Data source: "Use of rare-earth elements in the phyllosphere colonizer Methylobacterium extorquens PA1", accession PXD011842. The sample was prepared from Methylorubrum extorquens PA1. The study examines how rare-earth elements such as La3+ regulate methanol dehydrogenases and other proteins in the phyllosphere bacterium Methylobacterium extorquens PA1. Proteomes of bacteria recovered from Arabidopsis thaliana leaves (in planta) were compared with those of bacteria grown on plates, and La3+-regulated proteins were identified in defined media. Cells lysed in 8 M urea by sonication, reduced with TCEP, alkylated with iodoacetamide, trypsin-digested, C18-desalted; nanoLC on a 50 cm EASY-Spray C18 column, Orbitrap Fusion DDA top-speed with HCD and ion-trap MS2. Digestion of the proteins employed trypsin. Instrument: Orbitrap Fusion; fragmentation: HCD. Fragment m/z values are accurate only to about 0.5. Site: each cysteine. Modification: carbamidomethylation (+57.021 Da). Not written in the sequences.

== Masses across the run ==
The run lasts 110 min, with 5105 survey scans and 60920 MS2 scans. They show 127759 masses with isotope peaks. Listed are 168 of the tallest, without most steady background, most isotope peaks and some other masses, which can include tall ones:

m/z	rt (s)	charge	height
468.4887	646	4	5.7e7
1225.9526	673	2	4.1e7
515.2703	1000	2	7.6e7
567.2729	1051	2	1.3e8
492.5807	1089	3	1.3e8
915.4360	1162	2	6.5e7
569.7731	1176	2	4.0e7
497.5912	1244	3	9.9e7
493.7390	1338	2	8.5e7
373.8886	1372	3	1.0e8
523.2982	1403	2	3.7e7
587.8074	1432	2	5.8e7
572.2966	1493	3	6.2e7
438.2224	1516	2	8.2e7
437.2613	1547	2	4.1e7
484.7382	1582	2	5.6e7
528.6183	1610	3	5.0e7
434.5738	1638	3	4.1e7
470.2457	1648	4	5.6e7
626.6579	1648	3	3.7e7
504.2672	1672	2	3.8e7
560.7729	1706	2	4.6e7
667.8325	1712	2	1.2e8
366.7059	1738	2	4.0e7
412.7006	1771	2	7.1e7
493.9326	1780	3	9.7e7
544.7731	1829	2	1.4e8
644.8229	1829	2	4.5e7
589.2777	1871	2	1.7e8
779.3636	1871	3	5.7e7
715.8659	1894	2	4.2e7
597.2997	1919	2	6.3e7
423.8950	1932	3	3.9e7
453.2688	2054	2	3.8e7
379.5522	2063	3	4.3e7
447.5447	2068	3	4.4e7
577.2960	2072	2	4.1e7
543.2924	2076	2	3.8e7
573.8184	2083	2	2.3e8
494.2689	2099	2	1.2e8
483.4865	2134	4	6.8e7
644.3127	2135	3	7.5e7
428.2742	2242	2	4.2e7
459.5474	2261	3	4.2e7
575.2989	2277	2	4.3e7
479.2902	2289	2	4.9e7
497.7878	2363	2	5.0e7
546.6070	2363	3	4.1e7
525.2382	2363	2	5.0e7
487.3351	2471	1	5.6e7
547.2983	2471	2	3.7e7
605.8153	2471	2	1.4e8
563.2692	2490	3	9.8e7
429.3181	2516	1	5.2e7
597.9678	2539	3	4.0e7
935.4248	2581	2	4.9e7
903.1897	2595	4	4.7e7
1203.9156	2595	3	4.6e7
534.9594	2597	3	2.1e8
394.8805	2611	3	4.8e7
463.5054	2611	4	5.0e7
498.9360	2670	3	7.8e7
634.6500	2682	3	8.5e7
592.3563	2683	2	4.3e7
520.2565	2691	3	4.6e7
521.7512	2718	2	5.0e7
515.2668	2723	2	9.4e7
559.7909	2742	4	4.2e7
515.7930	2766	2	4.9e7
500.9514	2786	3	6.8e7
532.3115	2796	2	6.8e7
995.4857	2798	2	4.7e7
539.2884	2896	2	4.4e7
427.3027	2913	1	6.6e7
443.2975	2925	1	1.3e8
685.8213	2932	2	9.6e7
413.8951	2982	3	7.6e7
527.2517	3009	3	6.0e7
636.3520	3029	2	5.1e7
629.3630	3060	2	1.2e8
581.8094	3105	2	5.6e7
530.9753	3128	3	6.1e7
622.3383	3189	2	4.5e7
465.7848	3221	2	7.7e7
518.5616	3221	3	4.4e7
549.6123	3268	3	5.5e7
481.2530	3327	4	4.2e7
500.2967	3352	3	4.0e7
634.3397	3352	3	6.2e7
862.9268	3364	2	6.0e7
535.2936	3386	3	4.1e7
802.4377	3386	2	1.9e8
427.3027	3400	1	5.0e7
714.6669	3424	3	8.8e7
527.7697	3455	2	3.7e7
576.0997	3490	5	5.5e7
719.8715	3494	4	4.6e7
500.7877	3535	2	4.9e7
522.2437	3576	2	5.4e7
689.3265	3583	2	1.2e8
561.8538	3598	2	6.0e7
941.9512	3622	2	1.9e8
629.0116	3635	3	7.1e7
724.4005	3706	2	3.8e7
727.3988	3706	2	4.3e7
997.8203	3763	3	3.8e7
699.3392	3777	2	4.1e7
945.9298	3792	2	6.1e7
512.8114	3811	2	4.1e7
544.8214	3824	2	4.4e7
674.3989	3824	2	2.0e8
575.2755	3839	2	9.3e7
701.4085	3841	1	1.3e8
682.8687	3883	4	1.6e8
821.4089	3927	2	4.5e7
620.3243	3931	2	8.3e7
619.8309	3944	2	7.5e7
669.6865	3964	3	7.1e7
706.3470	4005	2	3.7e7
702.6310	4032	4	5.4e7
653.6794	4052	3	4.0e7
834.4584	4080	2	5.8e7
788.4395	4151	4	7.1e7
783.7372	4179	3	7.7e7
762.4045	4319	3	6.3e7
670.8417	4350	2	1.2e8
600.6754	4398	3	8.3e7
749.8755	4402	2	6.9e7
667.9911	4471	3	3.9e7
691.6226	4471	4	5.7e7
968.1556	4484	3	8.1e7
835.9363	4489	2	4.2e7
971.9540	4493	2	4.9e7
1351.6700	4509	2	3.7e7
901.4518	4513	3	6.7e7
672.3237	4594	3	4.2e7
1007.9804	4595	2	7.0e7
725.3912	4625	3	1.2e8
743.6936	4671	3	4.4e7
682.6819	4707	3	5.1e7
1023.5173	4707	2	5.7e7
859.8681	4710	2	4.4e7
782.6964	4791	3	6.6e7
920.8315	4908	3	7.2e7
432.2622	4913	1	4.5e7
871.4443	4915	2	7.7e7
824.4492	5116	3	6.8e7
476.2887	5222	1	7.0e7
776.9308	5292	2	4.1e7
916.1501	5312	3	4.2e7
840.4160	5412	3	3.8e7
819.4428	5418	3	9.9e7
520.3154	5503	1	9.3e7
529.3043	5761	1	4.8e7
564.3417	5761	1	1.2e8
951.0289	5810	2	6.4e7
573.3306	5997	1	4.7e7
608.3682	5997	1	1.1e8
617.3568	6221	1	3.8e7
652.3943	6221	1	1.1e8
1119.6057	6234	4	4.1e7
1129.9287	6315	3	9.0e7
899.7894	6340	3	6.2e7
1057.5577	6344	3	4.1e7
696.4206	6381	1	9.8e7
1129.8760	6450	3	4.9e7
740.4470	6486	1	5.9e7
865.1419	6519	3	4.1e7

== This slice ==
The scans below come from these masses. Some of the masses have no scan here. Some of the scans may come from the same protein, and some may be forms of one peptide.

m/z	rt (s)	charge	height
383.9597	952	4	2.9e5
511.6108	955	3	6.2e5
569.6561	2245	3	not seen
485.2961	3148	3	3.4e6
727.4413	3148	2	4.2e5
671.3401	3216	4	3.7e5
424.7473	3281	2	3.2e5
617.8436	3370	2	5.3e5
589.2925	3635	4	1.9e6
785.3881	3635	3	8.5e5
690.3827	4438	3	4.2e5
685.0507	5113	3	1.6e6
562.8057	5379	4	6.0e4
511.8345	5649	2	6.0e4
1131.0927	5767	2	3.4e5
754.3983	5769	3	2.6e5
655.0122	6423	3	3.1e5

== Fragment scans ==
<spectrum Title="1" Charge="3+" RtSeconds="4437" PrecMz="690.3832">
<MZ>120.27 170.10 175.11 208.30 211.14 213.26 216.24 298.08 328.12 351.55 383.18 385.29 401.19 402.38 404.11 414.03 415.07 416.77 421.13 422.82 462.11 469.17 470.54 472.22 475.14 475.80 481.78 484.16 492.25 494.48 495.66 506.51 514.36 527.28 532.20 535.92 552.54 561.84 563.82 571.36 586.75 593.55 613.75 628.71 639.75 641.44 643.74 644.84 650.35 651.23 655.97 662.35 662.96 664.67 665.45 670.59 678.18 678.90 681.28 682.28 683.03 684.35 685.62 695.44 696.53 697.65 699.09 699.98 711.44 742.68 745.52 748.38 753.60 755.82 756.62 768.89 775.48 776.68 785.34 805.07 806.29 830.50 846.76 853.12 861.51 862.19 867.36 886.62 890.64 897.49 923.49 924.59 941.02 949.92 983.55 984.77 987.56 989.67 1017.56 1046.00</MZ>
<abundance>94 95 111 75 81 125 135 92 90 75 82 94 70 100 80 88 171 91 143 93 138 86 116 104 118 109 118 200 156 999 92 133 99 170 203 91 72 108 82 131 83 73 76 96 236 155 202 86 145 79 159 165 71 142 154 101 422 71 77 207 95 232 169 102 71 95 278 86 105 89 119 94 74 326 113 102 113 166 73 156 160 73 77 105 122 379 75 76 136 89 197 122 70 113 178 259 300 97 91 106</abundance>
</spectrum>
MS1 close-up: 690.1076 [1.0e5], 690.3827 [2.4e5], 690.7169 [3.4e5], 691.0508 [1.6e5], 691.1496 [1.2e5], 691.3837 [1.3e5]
ID: LKEVVADLDVPDGM[Oxidation]GIILR, confident
Matched peaks:
y_1: 175.11
y_3: 401.19
y_4: 514.36
y_5: 571.36
y_7: 775.48
y_8: 890.64
y_9: 987.56
y_9²⁺: 494.48
b_9: 983.55
b_9²⁺: 492.25

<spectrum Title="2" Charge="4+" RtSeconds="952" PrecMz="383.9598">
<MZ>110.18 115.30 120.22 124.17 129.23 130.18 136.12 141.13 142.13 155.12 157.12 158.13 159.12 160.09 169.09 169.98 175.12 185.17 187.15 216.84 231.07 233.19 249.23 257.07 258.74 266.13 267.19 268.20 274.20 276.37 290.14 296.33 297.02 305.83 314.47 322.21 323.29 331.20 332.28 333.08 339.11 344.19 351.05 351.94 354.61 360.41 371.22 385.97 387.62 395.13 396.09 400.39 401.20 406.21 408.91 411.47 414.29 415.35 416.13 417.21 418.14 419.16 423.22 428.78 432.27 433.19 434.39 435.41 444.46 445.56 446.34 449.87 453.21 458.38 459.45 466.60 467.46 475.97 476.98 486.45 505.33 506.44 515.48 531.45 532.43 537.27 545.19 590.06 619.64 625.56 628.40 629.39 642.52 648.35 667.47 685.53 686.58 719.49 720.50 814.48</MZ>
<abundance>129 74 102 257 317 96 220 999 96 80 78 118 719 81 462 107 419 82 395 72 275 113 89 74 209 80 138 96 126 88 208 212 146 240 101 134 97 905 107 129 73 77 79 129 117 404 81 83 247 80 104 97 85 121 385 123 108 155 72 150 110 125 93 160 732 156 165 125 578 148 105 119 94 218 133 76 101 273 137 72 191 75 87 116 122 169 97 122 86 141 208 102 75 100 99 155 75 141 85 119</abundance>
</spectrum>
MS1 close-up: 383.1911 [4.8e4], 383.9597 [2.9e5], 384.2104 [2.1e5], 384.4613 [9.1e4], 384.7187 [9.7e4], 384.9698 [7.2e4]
ID: GEPAVKHEGPVTGVR, confident
Matched peaks:
y_1: 175.12
y_2: 274.20
y_3: 331.20
y_4: 432.27
y_4²⁺: 216.84
y_6: 628.40
y_8: 814.48
y_11²⁺: 590.06
y_12²⁺: 625.56
b_2: 187.15
b_7: 719.49
b_7²⁺: 360.41
b_9²⁺: 453.21
y_1-H2O: 157.12
y_1-NH3: 158.13
y_4-H2O: 414.29
b_2-H2O: 169.09
b_9-H2O²⁺: 444.46
a_2: 159.12
H immonium: 110.18
y_4 iso1: 433.19
y_6 iso1: 629.39
b_7 iso1: 720.50

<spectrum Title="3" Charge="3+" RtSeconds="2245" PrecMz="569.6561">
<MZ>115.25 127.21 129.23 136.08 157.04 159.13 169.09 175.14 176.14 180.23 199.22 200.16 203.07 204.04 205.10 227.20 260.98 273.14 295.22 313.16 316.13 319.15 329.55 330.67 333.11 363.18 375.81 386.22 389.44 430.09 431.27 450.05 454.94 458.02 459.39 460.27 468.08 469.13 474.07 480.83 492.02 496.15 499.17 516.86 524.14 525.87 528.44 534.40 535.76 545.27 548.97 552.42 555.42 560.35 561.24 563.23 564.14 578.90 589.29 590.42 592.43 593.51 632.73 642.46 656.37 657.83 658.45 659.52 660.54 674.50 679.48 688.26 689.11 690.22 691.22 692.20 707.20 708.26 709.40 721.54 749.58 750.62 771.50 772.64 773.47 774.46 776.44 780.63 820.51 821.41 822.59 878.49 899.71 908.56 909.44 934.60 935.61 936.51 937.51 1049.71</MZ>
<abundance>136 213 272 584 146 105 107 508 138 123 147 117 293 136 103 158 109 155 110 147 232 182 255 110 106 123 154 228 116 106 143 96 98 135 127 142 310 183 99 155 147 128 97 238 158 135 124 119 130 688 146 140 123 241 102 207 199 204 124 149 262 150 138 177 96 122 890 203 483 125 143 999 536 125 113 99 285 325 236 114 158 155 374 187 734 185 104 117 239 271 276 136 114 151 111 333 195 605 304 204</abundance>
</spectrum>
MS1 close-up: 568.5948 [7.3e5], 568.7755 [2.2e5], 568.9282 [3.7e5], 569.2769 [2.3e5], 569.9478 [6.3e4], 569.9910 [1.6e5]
ID: TRTETALYILNQKR, confident
Matched peaks:
y_1: 175.14
y_3: 431.27
y_4: 545.27
y_5: 658.45
y_6: 771.50
y_7: 934.60
y_7²⁺: 468.08
b_3²⁺: 180.23
b_5: 589.29
b_5²⁺: 295.22
b_7: 773.47
b_8: 936.51
Y immonium: 136.08
y_5 iso1: 659.52
y_6 iso1: 772.64
b_7 iso1: 774.46
y_7 iso1: 935.61
b_8 iso1: 937.51

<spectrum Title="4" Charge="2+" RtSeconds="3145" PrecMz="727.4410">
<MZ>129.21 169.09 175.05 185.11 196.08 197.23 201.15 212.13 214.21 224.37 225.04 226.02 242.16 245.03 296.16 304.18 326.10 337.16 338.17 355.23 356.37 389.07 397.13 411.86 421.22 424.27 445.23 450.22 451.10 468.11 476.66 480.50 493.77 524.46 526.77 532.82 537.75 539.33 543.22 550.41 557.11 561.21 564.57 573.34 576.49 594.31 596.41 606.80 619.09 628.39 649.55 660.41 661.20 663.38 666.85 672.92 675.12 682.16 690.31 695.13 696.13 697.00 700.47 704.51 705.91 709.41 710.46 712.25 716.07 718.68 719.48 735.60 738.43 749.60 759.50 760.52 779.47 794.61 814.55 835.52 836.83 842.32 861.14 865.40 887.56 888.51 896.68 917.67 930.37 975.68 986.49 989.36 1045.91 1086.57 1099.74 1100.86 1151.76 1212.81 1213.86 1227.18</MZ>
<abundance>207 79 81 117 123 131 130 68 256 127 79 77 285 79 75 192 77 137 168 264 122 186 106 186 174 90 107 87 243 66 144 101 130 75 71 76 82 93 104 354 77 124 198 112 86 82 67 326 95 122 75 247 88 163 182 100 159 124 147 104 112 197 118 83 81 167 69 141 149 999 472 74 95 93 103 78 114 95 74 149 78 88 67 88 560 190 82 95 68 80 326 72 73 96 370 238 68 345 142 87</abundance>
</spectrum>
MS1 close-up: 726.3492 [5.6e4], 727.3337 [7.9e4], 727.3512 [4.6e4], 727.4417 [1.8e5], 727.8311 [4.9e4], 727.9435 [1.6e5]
ID: QIILVQVVKEER, confident
Matched peaks:
y_1: 175.05
y_2: 304.18
y_4: 561.21
y_5: 660.41
y_6: 759.50
y_7: 887.56
y_8: 986.49
y_8²⁺: 493.77
y_9: 1099.74
y_10: 1212.81
y_10²⁺: 606.80
b_2: 242.16
b_3: 355.23
b_7: 794.61
b_2-NH3: 225.04
b_3-H2O: 337.16
b_3-NH3: 338.17
a_2: 214.21
a_5: 539.33
b_5-NH3 or y_9²⁺: 550.41
parent-H2O²⁺: 718.68
y_7 iso1: 888.51
y_9 iso1: 1100.86
y_10 iso1: 1213.86

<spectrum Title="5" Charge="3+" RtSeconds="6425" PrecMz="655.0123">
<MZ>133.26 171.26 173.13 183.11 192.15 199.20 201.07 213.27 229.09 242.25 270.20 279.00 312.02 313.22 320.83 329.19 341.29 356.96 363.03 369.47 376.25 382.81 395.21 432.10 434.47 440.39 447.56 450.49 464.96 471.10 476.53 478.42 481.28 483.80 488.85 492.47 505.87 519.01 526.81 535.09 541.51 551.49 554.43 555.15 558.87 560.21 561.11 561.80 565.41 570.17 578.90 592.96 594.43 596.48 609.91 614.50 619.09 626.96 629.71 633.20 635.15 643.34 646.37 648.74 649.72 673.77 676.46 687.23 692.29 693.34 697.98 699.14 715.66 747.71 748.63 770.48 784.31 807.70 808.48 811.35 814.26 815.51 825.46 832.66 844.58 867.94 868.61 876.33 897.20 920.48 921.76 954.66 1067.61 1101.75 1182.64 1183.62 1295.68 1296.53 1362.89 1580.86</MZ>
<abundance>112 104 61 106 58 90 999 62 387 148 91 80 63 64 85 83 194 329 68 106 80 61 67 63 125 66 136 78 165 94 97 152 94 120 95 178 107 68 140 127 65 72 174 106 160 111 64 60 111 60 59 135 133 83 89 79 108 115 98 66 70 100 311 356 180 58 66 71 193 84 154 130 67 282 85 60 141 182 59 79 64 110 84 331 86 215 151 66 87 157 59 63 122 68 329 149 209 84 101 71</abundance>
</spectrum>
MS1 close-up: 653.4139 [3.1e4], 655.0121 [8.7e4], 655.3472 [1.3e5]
ID: DLAGLVVIDFIDMEEKR, confident
Matched peaks:
y_3: 432.10
y_5: 692.29
y_7: 920.48
y_8: 1067.61
y_9: 1182.64
y_10: 1295.68
y_10²⁺: 648.74
y_11²⁺: 697.98
y_12²⁺: 747.71
y_14²⁺: 832.66
y_15²⁺: 867.94
b_2: 229.09
b_11²⁺: 578.90
b_6-H2O: 551.49
a_2: 201.07
a_4: 329.19
y_8³⁺ or b_4: 356.96
y_5 iso1: 693.34
y_9 iso1: 1183.62
y_10 iso1: 1296.53

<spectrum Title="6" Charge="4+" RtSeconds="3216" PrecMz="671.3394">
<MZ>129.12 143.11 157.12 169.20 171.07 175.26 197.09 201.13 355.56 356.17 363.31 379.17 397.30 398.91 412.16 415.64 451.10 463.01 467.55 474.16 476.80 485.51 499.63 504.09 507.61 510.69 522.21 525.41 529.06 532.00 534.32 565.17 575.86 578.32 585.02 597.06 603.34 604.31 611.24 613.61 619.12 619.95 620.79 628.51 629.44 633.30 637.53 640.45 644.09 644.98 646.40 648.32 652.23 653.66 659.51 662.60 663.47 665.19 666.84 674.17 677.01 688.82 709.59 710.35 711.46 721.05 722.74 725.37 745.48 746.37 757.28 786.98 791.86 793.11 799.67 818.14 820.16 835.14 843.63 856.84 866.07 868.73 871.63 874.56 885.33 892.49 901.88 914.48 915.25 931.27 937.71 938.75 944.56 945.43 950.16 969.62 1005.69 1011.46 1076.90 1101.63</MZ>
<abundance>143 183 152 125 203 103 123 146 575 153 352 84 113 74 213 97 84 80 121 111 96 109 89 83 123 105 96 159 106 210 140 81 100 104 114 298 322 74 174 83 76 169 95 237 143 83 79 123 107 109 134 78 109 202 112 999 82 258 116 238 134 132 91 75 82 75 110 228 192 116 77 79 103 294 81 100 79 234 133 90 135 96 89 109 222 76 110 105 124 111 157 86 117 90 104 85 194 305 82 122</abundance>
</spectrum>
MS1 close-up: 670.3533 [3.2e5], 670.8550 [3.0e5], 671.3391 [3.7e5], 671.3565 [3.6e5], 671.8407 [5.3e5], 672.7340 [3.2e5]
ID: ATREHDIEDTALKTNLEAAEEVAR, confident
Matched peaks:
y_1: 175.26
y_4: 474.16
y_5: 603.34
y_7: 745.48
y_8: 874.56
y_10: 1101.63
y_13²⁺: 722.74
y_16²⁺: 866.07
b_6²⁺: 355.56
b_9²⁺: 534.32
b_10²⁺: 585.02
b_12²⁺: 677.01
y_5 iso1: 604.31
y_7 iso1: 746.37

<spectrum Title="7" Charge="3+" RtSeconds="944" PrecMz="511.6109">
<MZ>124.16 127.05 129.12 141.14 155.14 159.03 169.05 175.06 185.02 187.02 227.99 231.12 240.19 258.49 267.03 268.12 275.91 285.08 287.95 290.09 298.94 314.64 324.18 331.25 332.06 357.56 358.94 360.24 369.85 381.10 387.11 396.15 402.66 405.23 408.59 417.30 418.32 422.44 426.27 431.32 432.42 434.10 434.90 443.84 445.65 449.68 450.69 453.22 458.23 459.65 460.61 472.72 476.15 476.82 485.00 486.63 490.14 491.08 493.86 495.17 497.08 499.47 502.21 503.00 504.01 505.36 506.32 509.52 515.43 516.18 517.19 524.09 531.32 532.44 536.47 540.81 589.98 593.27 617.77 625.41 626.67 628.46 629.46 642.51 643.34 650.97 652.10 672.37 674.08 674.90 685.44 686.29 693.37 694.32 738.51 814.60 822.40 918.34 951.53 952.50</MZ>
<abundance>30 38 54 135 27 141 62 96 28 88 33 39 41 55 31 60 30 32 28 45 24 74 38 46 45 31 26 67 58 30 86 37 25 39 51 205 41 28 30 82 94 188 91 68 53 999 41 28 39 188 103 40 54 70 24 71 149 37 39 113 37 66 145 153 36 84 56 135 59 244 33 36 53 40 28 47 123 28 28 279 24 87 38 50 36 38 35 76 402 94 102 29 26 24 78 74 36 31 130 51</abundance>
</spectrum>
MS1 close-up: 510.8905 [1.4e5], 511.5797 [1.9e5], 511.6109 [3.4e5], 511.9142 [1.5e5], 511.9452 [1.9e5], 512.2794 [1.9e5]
Same neutral mass as scan 2, at another charge and at about the same time. Recurring here: that scan's b_2, y_1, y_3, y_4, y_6, y_8, y_11²⁺ and y_12²⁺.
ID: GEPAVKHEGPVTGVR, confident
Matched peaks:
y_1: 175.06
y_3: 331.25
y_4: 432.42
y_6: 628.46
y_7: 685.44
y_8: 814.60
y_9: 951.53
y_11²⁺: 589.98
y_12²⁺: 625.41
y_12³⁺: 417.30
y_13²⁺: 674.08
y_13³⁺: 449.68
b_2: 187.02
b_10²⁺: 502.21
a_2: 159.03
y_6 iso1: 629.46
y_7 iso1: 686.29
y_9 iso1: 952.50

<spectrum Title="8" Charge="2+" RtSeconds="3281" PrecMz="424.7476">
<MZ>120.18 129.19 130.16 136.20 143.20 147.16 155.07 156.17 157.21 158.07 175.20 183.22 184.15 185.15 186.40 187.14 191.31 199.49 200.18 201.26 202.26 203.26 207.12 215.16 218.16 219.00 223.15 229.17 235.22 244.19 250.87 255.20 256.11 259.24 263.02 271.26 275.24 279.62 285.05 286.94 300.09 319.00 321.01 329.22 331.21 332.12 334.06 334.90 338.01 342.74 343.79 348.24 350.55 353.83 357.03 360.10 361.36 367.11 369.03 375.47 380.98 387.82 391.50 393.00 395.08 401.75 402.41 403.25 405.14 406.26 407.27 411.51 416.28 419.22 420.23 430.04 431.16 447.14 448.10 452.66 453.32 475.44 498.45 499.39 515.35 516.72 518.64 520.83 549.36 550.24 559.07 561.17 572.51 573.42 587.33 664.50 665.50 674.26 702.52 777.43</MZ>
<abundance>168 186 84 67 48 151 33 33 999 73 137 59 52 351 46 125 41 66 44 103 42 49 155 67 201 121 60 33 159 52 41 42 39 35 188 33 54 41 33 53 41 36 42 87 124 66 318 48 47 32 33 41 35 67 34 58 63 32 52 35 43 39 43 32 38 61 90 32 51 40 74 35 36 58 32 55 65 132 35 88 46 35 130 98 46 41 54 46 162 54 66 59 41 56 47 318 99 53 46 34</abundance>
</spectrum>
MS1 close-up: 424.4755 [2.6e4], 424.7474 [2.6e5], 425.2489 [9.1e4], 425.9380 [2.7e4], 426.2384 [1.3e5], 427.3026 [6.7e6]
ID: ALDFALAK, fairly confident; AIDFALAK, doubtful
Matched peaks for the first candidate:
y_1: 147.16
y_2: 218.16
y_3: 331.21
y_4: 402.41
y_5: 549.36
y_6: 664.50
y_7: 777.43
b_2: 185.15
b_3: 300.09
b_4: 447.14
y_1-H2O: 129.19
y_2-H2O: 200.18
a_2: 157.21
F immonium: 120.18
y_4 iso1: 403.25
b_4 iso1: 448.10
y_5 iso1: 550.24
y_6 iso1: 665.50

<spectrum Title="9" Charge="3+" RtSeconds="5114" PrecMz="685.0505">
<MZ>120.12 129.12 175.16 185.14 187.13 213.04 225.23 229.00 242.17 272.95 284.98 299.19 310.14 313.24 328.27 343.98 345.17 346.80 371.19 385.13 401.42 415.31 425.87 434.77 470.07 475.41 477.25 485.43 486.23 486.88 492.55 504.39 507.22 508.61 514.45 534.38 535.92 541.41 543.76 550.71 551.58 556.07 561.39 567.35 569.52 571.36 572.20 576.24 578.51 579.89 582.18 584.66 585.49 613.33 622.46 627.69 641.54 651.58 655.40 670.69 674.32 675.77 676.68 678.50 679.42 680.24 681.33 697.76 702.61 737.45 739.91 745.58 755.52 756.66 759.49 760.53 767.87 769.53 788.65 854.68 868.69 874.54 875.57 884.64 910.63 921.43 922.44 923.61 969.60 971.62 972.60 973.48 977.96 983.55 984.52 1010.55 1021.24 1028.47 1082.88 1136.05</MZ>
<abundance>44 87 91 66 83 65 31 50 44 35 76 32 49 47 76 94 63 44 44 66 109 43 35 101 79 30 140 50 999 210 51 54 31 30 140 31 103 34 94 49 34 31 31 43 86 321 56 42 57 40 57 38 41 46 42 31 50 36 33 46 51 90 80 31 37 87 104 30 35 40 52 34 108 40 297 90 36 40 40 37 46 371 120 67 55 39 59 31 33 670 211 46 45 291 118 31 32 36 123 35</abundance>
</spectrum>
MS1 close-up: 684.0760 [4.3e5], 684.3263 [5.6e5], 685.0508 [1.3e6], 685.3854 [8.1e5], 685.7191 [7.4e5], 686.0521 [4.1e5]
Relative to scan 1, this peptide measures about 16.00 Da lighter. Shared peaks include scan 1's b_9, y_1, y_3, y_4 and y_5. Shifted by that mass, divided by the ion's charge: scan 1's y_7 to 759.49, y_8 to 874.54, y_9 to 971.62, y_9²⁺ to 486.23.
ID: LKEVVADLDVPDGMGIILR, confident
Matched peaks:
y_1: 175.16
y_3: 401.42
y_4: 514.45
y_5: 571.36
y_7: 759.49
y_8: 874.54
y_9: 971.62
y_9²⁺: 486.23
y_10²⁺: 535.92
b_2: 242.17
b_3: 371.19
b_5: 569.52
b_7: 755.52
b_8: 868.69
b_8²⁺: 434.77
b_9: 983.55
b_2-NH3: 225.23
b_6-H2O: 622.46
b_7-H2O: 737.45
y_5 iso1: 572.20
b_7 iso1: 756.66
y_7 iso1: 760.53
y_8 iso1: 875.57
y_9 iso1: 972.60
b_9 iso1: 984.52

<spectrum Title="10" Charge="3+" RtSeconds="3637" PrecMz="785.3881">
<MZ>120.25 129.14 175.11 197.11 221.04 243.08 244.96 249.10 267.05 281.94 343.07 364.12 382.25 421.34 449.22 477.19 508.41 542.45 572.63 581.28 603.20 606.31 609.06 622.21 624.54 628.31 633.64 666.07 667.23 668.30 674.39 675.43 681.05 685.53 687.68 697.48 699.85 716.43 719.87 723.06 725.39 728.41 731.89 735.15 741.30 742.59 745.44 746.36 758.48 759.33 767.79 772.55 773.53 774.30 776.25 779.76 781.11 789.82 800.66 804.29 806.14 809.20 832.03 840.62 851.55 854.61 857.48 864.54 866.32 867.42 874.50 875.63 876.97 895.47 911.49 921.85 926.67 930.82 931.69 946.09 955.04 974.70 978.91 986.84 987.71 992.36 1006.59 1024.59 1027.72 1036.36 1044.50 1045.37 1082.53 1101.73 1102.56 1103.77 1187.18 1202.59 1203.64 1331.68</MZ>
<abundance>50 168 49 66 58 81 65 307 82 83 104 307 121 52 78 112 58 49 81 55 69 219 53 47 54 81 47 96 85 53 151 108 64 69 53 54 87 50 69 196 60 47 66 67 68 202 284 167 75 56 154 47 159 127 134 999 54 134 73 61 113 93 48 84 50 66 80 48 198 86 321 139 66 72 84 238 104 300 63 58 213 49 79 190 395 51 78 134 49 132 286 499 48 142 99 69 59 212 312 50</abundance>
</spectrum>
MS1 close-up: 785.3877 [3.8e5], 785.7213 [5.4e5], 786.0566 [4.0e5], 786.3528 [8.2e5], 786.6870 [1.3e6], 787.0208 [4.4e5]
Against scan 6, the neutral mass is about 328.19 Da lighter. The peaks in common include scan 6's y_1, y_7, y_8, y_10 and y_16²⁺.
ID: EHDIEDTALKTNLEAAEEVAR, confident
Matched peaks:
y_1: 175.11
y_6: 674.39
y_7: 745.44
y_8: 874.50
y_10: 1101.73
y_11: 1202.59
y_12²⁺: 666.07
y_16²⁺: 866.32
y_17²⁺: 930.82
y_19²⁺: 1044.50
y_20³⁺: 742.59
b_2: 267.05
b_3: 382.25
b_8: 911.49
b_9: 1024.59
y_7-NH3: 728.41
b_2-H2O: 249.10
b_3-H2O: 364.12
b_4-H2O: 477.19
b_5-H2O: 606.31
b_9-H2O: 1006.59
parent-H2O³⁺: 779.76
y_7 iso1: 746.36
y_8 iso1: 875.63
y_10 iso1: 1102.56

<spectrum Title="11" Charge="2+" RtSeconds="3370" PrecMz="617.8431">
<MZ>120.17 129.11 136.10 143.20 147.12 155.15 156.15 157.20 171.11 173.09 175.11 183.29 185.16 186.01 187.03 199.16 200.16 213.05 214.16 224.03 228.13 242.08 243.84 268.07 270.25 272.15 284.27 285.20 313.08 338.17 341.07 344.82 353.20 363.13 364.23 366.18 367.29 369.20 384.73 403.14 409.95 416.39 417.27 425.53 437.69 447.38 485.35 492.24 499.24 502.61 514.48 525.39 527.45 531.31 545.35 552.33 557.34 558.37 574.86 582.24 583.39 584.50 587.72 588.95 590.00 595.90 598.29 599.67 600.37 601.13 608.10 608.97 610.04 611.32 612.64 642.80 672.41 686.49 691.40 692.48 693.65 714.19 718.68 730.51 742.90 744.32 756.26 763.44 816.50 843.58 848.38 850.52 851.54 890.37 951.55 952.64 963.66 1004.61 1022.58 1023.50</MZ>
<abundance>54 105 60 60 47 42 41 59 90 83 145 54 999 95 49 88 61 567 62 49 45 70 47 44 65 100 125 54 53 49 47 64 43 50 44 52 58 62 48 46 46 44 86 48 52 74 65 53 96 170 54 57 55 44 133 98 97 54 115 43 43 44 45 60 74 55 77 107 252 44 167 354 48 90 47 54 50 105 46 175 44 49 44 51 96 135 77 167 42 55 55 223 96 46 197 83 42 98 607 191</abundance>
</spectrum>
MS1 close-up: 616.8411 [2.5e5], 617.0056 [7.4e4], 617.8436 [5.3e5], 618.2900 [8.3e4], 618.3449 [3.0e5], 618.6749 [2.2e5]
ID: LVATSAFQLER, confident
Matched peaks:
y_1: 175.11
y_3: 417.27
y_4: 545.35
y_5: 692.48
y_6: 763.44
y_7: 850.52
y_8: 951.55
y_9: 1022.58
b_2: 213.05
b_3: 284.27
y_1-H2O: 157.20
y_9-H2O: 1004.61
b_4-H2O: 367.29
b_6-H2O: 525.39
b_7-H2O: 672.41
a_2: 185.16
parent-H2O²⁺: 608.97
F immonium: 120.17
y_5 iso1: 693.65
y_7 iso1: 851.54
y_8 iso1: 952.64
y_9 iso1: 1023.50

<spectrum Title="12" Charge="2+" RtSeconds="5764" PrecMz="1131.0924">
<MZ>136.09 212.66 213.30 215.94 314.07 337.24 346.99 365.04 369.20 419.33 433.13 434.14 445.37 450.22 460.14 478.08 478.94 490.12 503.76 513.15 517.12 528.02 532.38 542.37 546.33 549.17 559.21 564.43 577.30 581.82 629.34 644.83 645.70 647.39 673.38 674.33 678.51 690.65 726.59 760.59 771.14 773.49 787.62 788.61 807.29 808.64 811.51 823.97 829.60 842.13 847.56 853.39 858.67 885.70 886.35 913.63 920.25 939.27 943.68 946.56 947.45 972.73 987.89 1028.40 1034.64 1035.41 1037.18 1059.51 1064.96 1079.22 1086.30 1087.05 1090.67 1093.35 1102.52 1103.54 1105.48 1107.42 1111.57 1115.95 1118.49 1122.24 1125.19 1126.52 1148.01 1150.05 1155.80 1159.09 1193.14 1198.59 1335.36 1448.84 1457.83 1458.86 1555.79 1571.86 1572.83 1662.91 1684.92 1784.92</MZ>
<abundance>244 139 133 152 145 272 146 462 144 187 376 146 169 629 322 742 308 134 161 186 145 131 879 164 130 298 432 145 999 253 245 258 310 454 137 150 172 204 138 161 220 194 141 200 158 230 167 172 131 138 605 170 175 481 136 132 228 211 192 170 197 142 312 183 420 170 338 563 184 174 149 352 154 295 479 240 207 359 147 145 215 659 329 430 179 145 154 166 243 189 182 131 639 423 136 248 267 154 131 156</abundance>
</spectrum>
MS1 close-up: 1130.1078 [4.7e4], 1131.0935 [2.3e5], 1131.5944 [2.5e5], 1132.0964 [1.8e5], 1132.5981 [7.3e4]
ID: SGGYLVINPTEALVSIDVNSGR, confident
Matched peaks:
y_4: 433.13
y_5: 532.38
y_6: 647.39
y_7: 760.59
y_8: 847.56
y_9: 946.56
y_10: 1059.51
y_14: 1457.83
y_15: 1571.86
y_16: 1684.92
b_4: 365.04
b_5: 478.08
b_6: 577.30
y_6-H2O: 629.34
b_4-H2O: 346.99
b_5-H2O: 460.14
b_6-H2O: 559.21
a_4: 337.24
a_5: 450.22
a_6: 549.17
parent-H2O²⁺: 1122.24
Y immonium: 136.09
y_4 iso1: 434.14
b_5 iso1: 478.94
y_14 iso1: 1458.86
y_15 iso1: 1572.83

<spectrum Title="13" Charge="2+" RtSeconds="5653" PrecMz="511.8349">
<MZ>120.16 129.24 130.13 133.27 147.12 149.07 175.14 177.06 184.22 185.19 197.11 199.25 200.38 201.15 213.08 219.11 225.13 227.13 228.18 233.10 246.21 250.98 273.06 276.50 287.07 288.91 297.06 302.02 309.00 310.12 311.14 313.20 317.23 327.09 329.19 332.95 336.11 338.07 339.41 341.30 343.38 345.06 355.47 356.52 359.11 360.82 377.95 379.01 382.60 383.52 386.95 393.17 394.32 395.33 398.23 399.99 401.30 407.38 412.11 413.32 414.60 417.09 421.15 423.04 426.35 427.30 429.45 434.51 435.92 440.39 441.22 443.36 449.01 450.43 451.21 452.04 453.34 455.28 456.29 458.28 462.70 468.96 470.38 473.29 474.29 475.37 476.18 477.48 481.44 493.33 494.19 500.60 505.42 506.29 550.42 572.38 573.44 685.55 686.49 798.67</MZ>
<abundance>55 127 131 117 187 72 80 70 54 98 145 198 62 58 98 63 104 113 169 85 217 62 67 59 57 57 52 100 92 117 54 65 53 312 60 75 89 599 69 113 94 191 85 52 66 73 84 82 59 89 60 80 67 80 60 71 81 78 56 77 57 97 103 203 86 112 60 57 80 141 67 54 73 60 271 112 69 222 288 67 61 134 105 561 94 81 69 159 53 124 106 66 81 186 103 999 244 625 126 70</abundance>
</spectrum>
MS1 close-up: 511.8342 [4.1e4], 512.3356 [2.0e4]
ID: [Gln->pyro-Glu]-QIILVQVVK, confident
Matched peaks:
y_1: 147.12
y_2: 246.21
y_3: 345.06
y_4: 473.29
y_5: 572.38
y_6: 685.55
y_6²⁺: 343.38
y_7: 798.67
b_2: 225.13
b_3: 338.07
b_4: 451.21
b_5: 550.42
y_1-NH3: 130.13
y_2-H2O: 228.18
y_3-H2O: 327.09
a_2: 197.11
a_3: 310.12
y_4-NH3 or y_8²⁺: 456.29
b_4 iso1: 452.04
y_4 iso1: 474.29
y_5 iso1: 573.44
y_6 iso1: 686.49

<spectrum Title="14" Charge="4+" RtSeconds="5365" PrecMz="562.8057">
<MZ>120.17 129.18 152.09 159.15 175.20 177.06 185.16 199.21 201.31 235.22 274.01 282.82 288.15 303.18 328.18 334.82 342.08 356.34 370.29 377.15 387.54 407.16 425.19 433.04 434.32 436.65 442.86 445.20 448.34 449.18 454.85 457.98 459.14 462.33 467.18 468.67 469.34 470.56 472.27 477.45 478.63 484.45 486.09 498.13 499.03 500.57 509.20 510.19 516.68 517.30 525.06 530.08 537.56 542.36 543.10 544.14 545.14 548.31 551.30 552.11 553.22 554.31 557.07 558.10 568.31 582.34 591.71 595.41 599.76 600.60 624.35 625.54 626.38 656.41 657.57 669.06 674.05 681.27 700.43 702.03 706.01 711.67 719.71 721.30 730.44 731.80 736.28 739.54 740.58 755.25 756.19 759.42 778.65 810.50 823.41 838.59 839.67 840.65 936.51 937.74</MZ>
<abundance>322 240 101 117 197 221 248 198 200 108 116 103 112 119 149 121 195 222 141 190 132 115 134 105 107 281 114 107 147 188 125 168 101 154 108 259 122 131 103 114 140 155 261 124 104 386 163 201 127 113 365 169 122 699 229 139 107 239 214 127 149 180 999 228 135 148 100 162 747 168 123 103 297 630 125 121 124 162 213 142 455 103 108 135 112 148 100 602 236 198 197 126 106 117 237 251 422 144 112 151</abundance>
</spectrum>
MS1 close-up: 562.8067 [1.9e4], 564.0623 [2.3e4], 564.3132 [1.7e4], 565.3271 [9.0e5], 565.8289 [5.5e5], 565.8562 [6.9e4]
ID: LRDLAGLVVIDFIDM[Oxidation]EEKR, confident
Matched peaks:
y_1: 175.20
y_2: 303.18
y_6: 823.41
y_7: 936.51
y_9²⁺: 599.76
y_10²⁺: 656.41
y_11²⁺: 706.01
b_6: 626.38
b_7: 739.54
b_8: 838.59
b_9: 937.74
F immonium: 120.17
b_7 iso1: 740.58

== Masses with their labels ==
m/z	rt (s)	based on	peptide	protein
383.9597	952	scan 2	GEPAVKHEGPVTGVR	rne
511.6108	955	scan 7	GEPAVKHEGPVTGVR	rne
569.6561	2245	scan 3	TRTETALYILNQKR	rne
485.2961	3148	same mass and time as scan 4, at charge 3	QIILVQVVKEER	rne
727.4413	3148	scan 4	QIILVQVVKEER	rne
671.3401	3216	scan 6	ATREHDIEDTALKTNLEAAEEVAR	rne
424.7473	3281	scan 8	ALDFALAK	(S)-2-haloacid dehalogenase (A0AAX3WC02)
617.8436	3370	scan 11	LVATSAFQLER	rne
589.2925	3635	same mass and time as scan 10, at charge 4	EHDIEDTALKTNLEAAEEVAR	rne
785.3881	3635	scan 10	EHDIEDTALKTNLEAAEEVAR	rne
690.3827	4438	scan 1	LKEVVADLDVPDGM[Oxidation]GIILR	rne
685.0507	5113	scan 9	LKEVVADLDVPDGMGIILR	rne
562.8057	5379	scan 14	LRDLAGLVVIDFIDM[Oxidation]EEKR	rne
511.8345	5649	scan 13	[Gln->pyro-Glu]-QIILVQVVK	rne
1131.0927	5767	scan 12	SGGYLVINPTEALVSIDVNSGR	rne
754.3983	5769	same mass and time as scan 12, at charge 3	SGGYLVINPTEALVSIDVNSGR	rne
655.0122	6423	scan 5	DLAGLVVIDFIDMEEKR	rne

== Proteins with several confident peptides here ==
- Scans 1, 2, 3, 4, 5, 6, 7, 9, 10, 11, 12, 13 and 14: 11 peptides of Ribonuclease E (rne, B7KYL2, Methylorubrum extorquens). These scans cover residues 366-377, 420-438, 555-600, 604-622, 711-724 and 746-771 of its 1046 residues.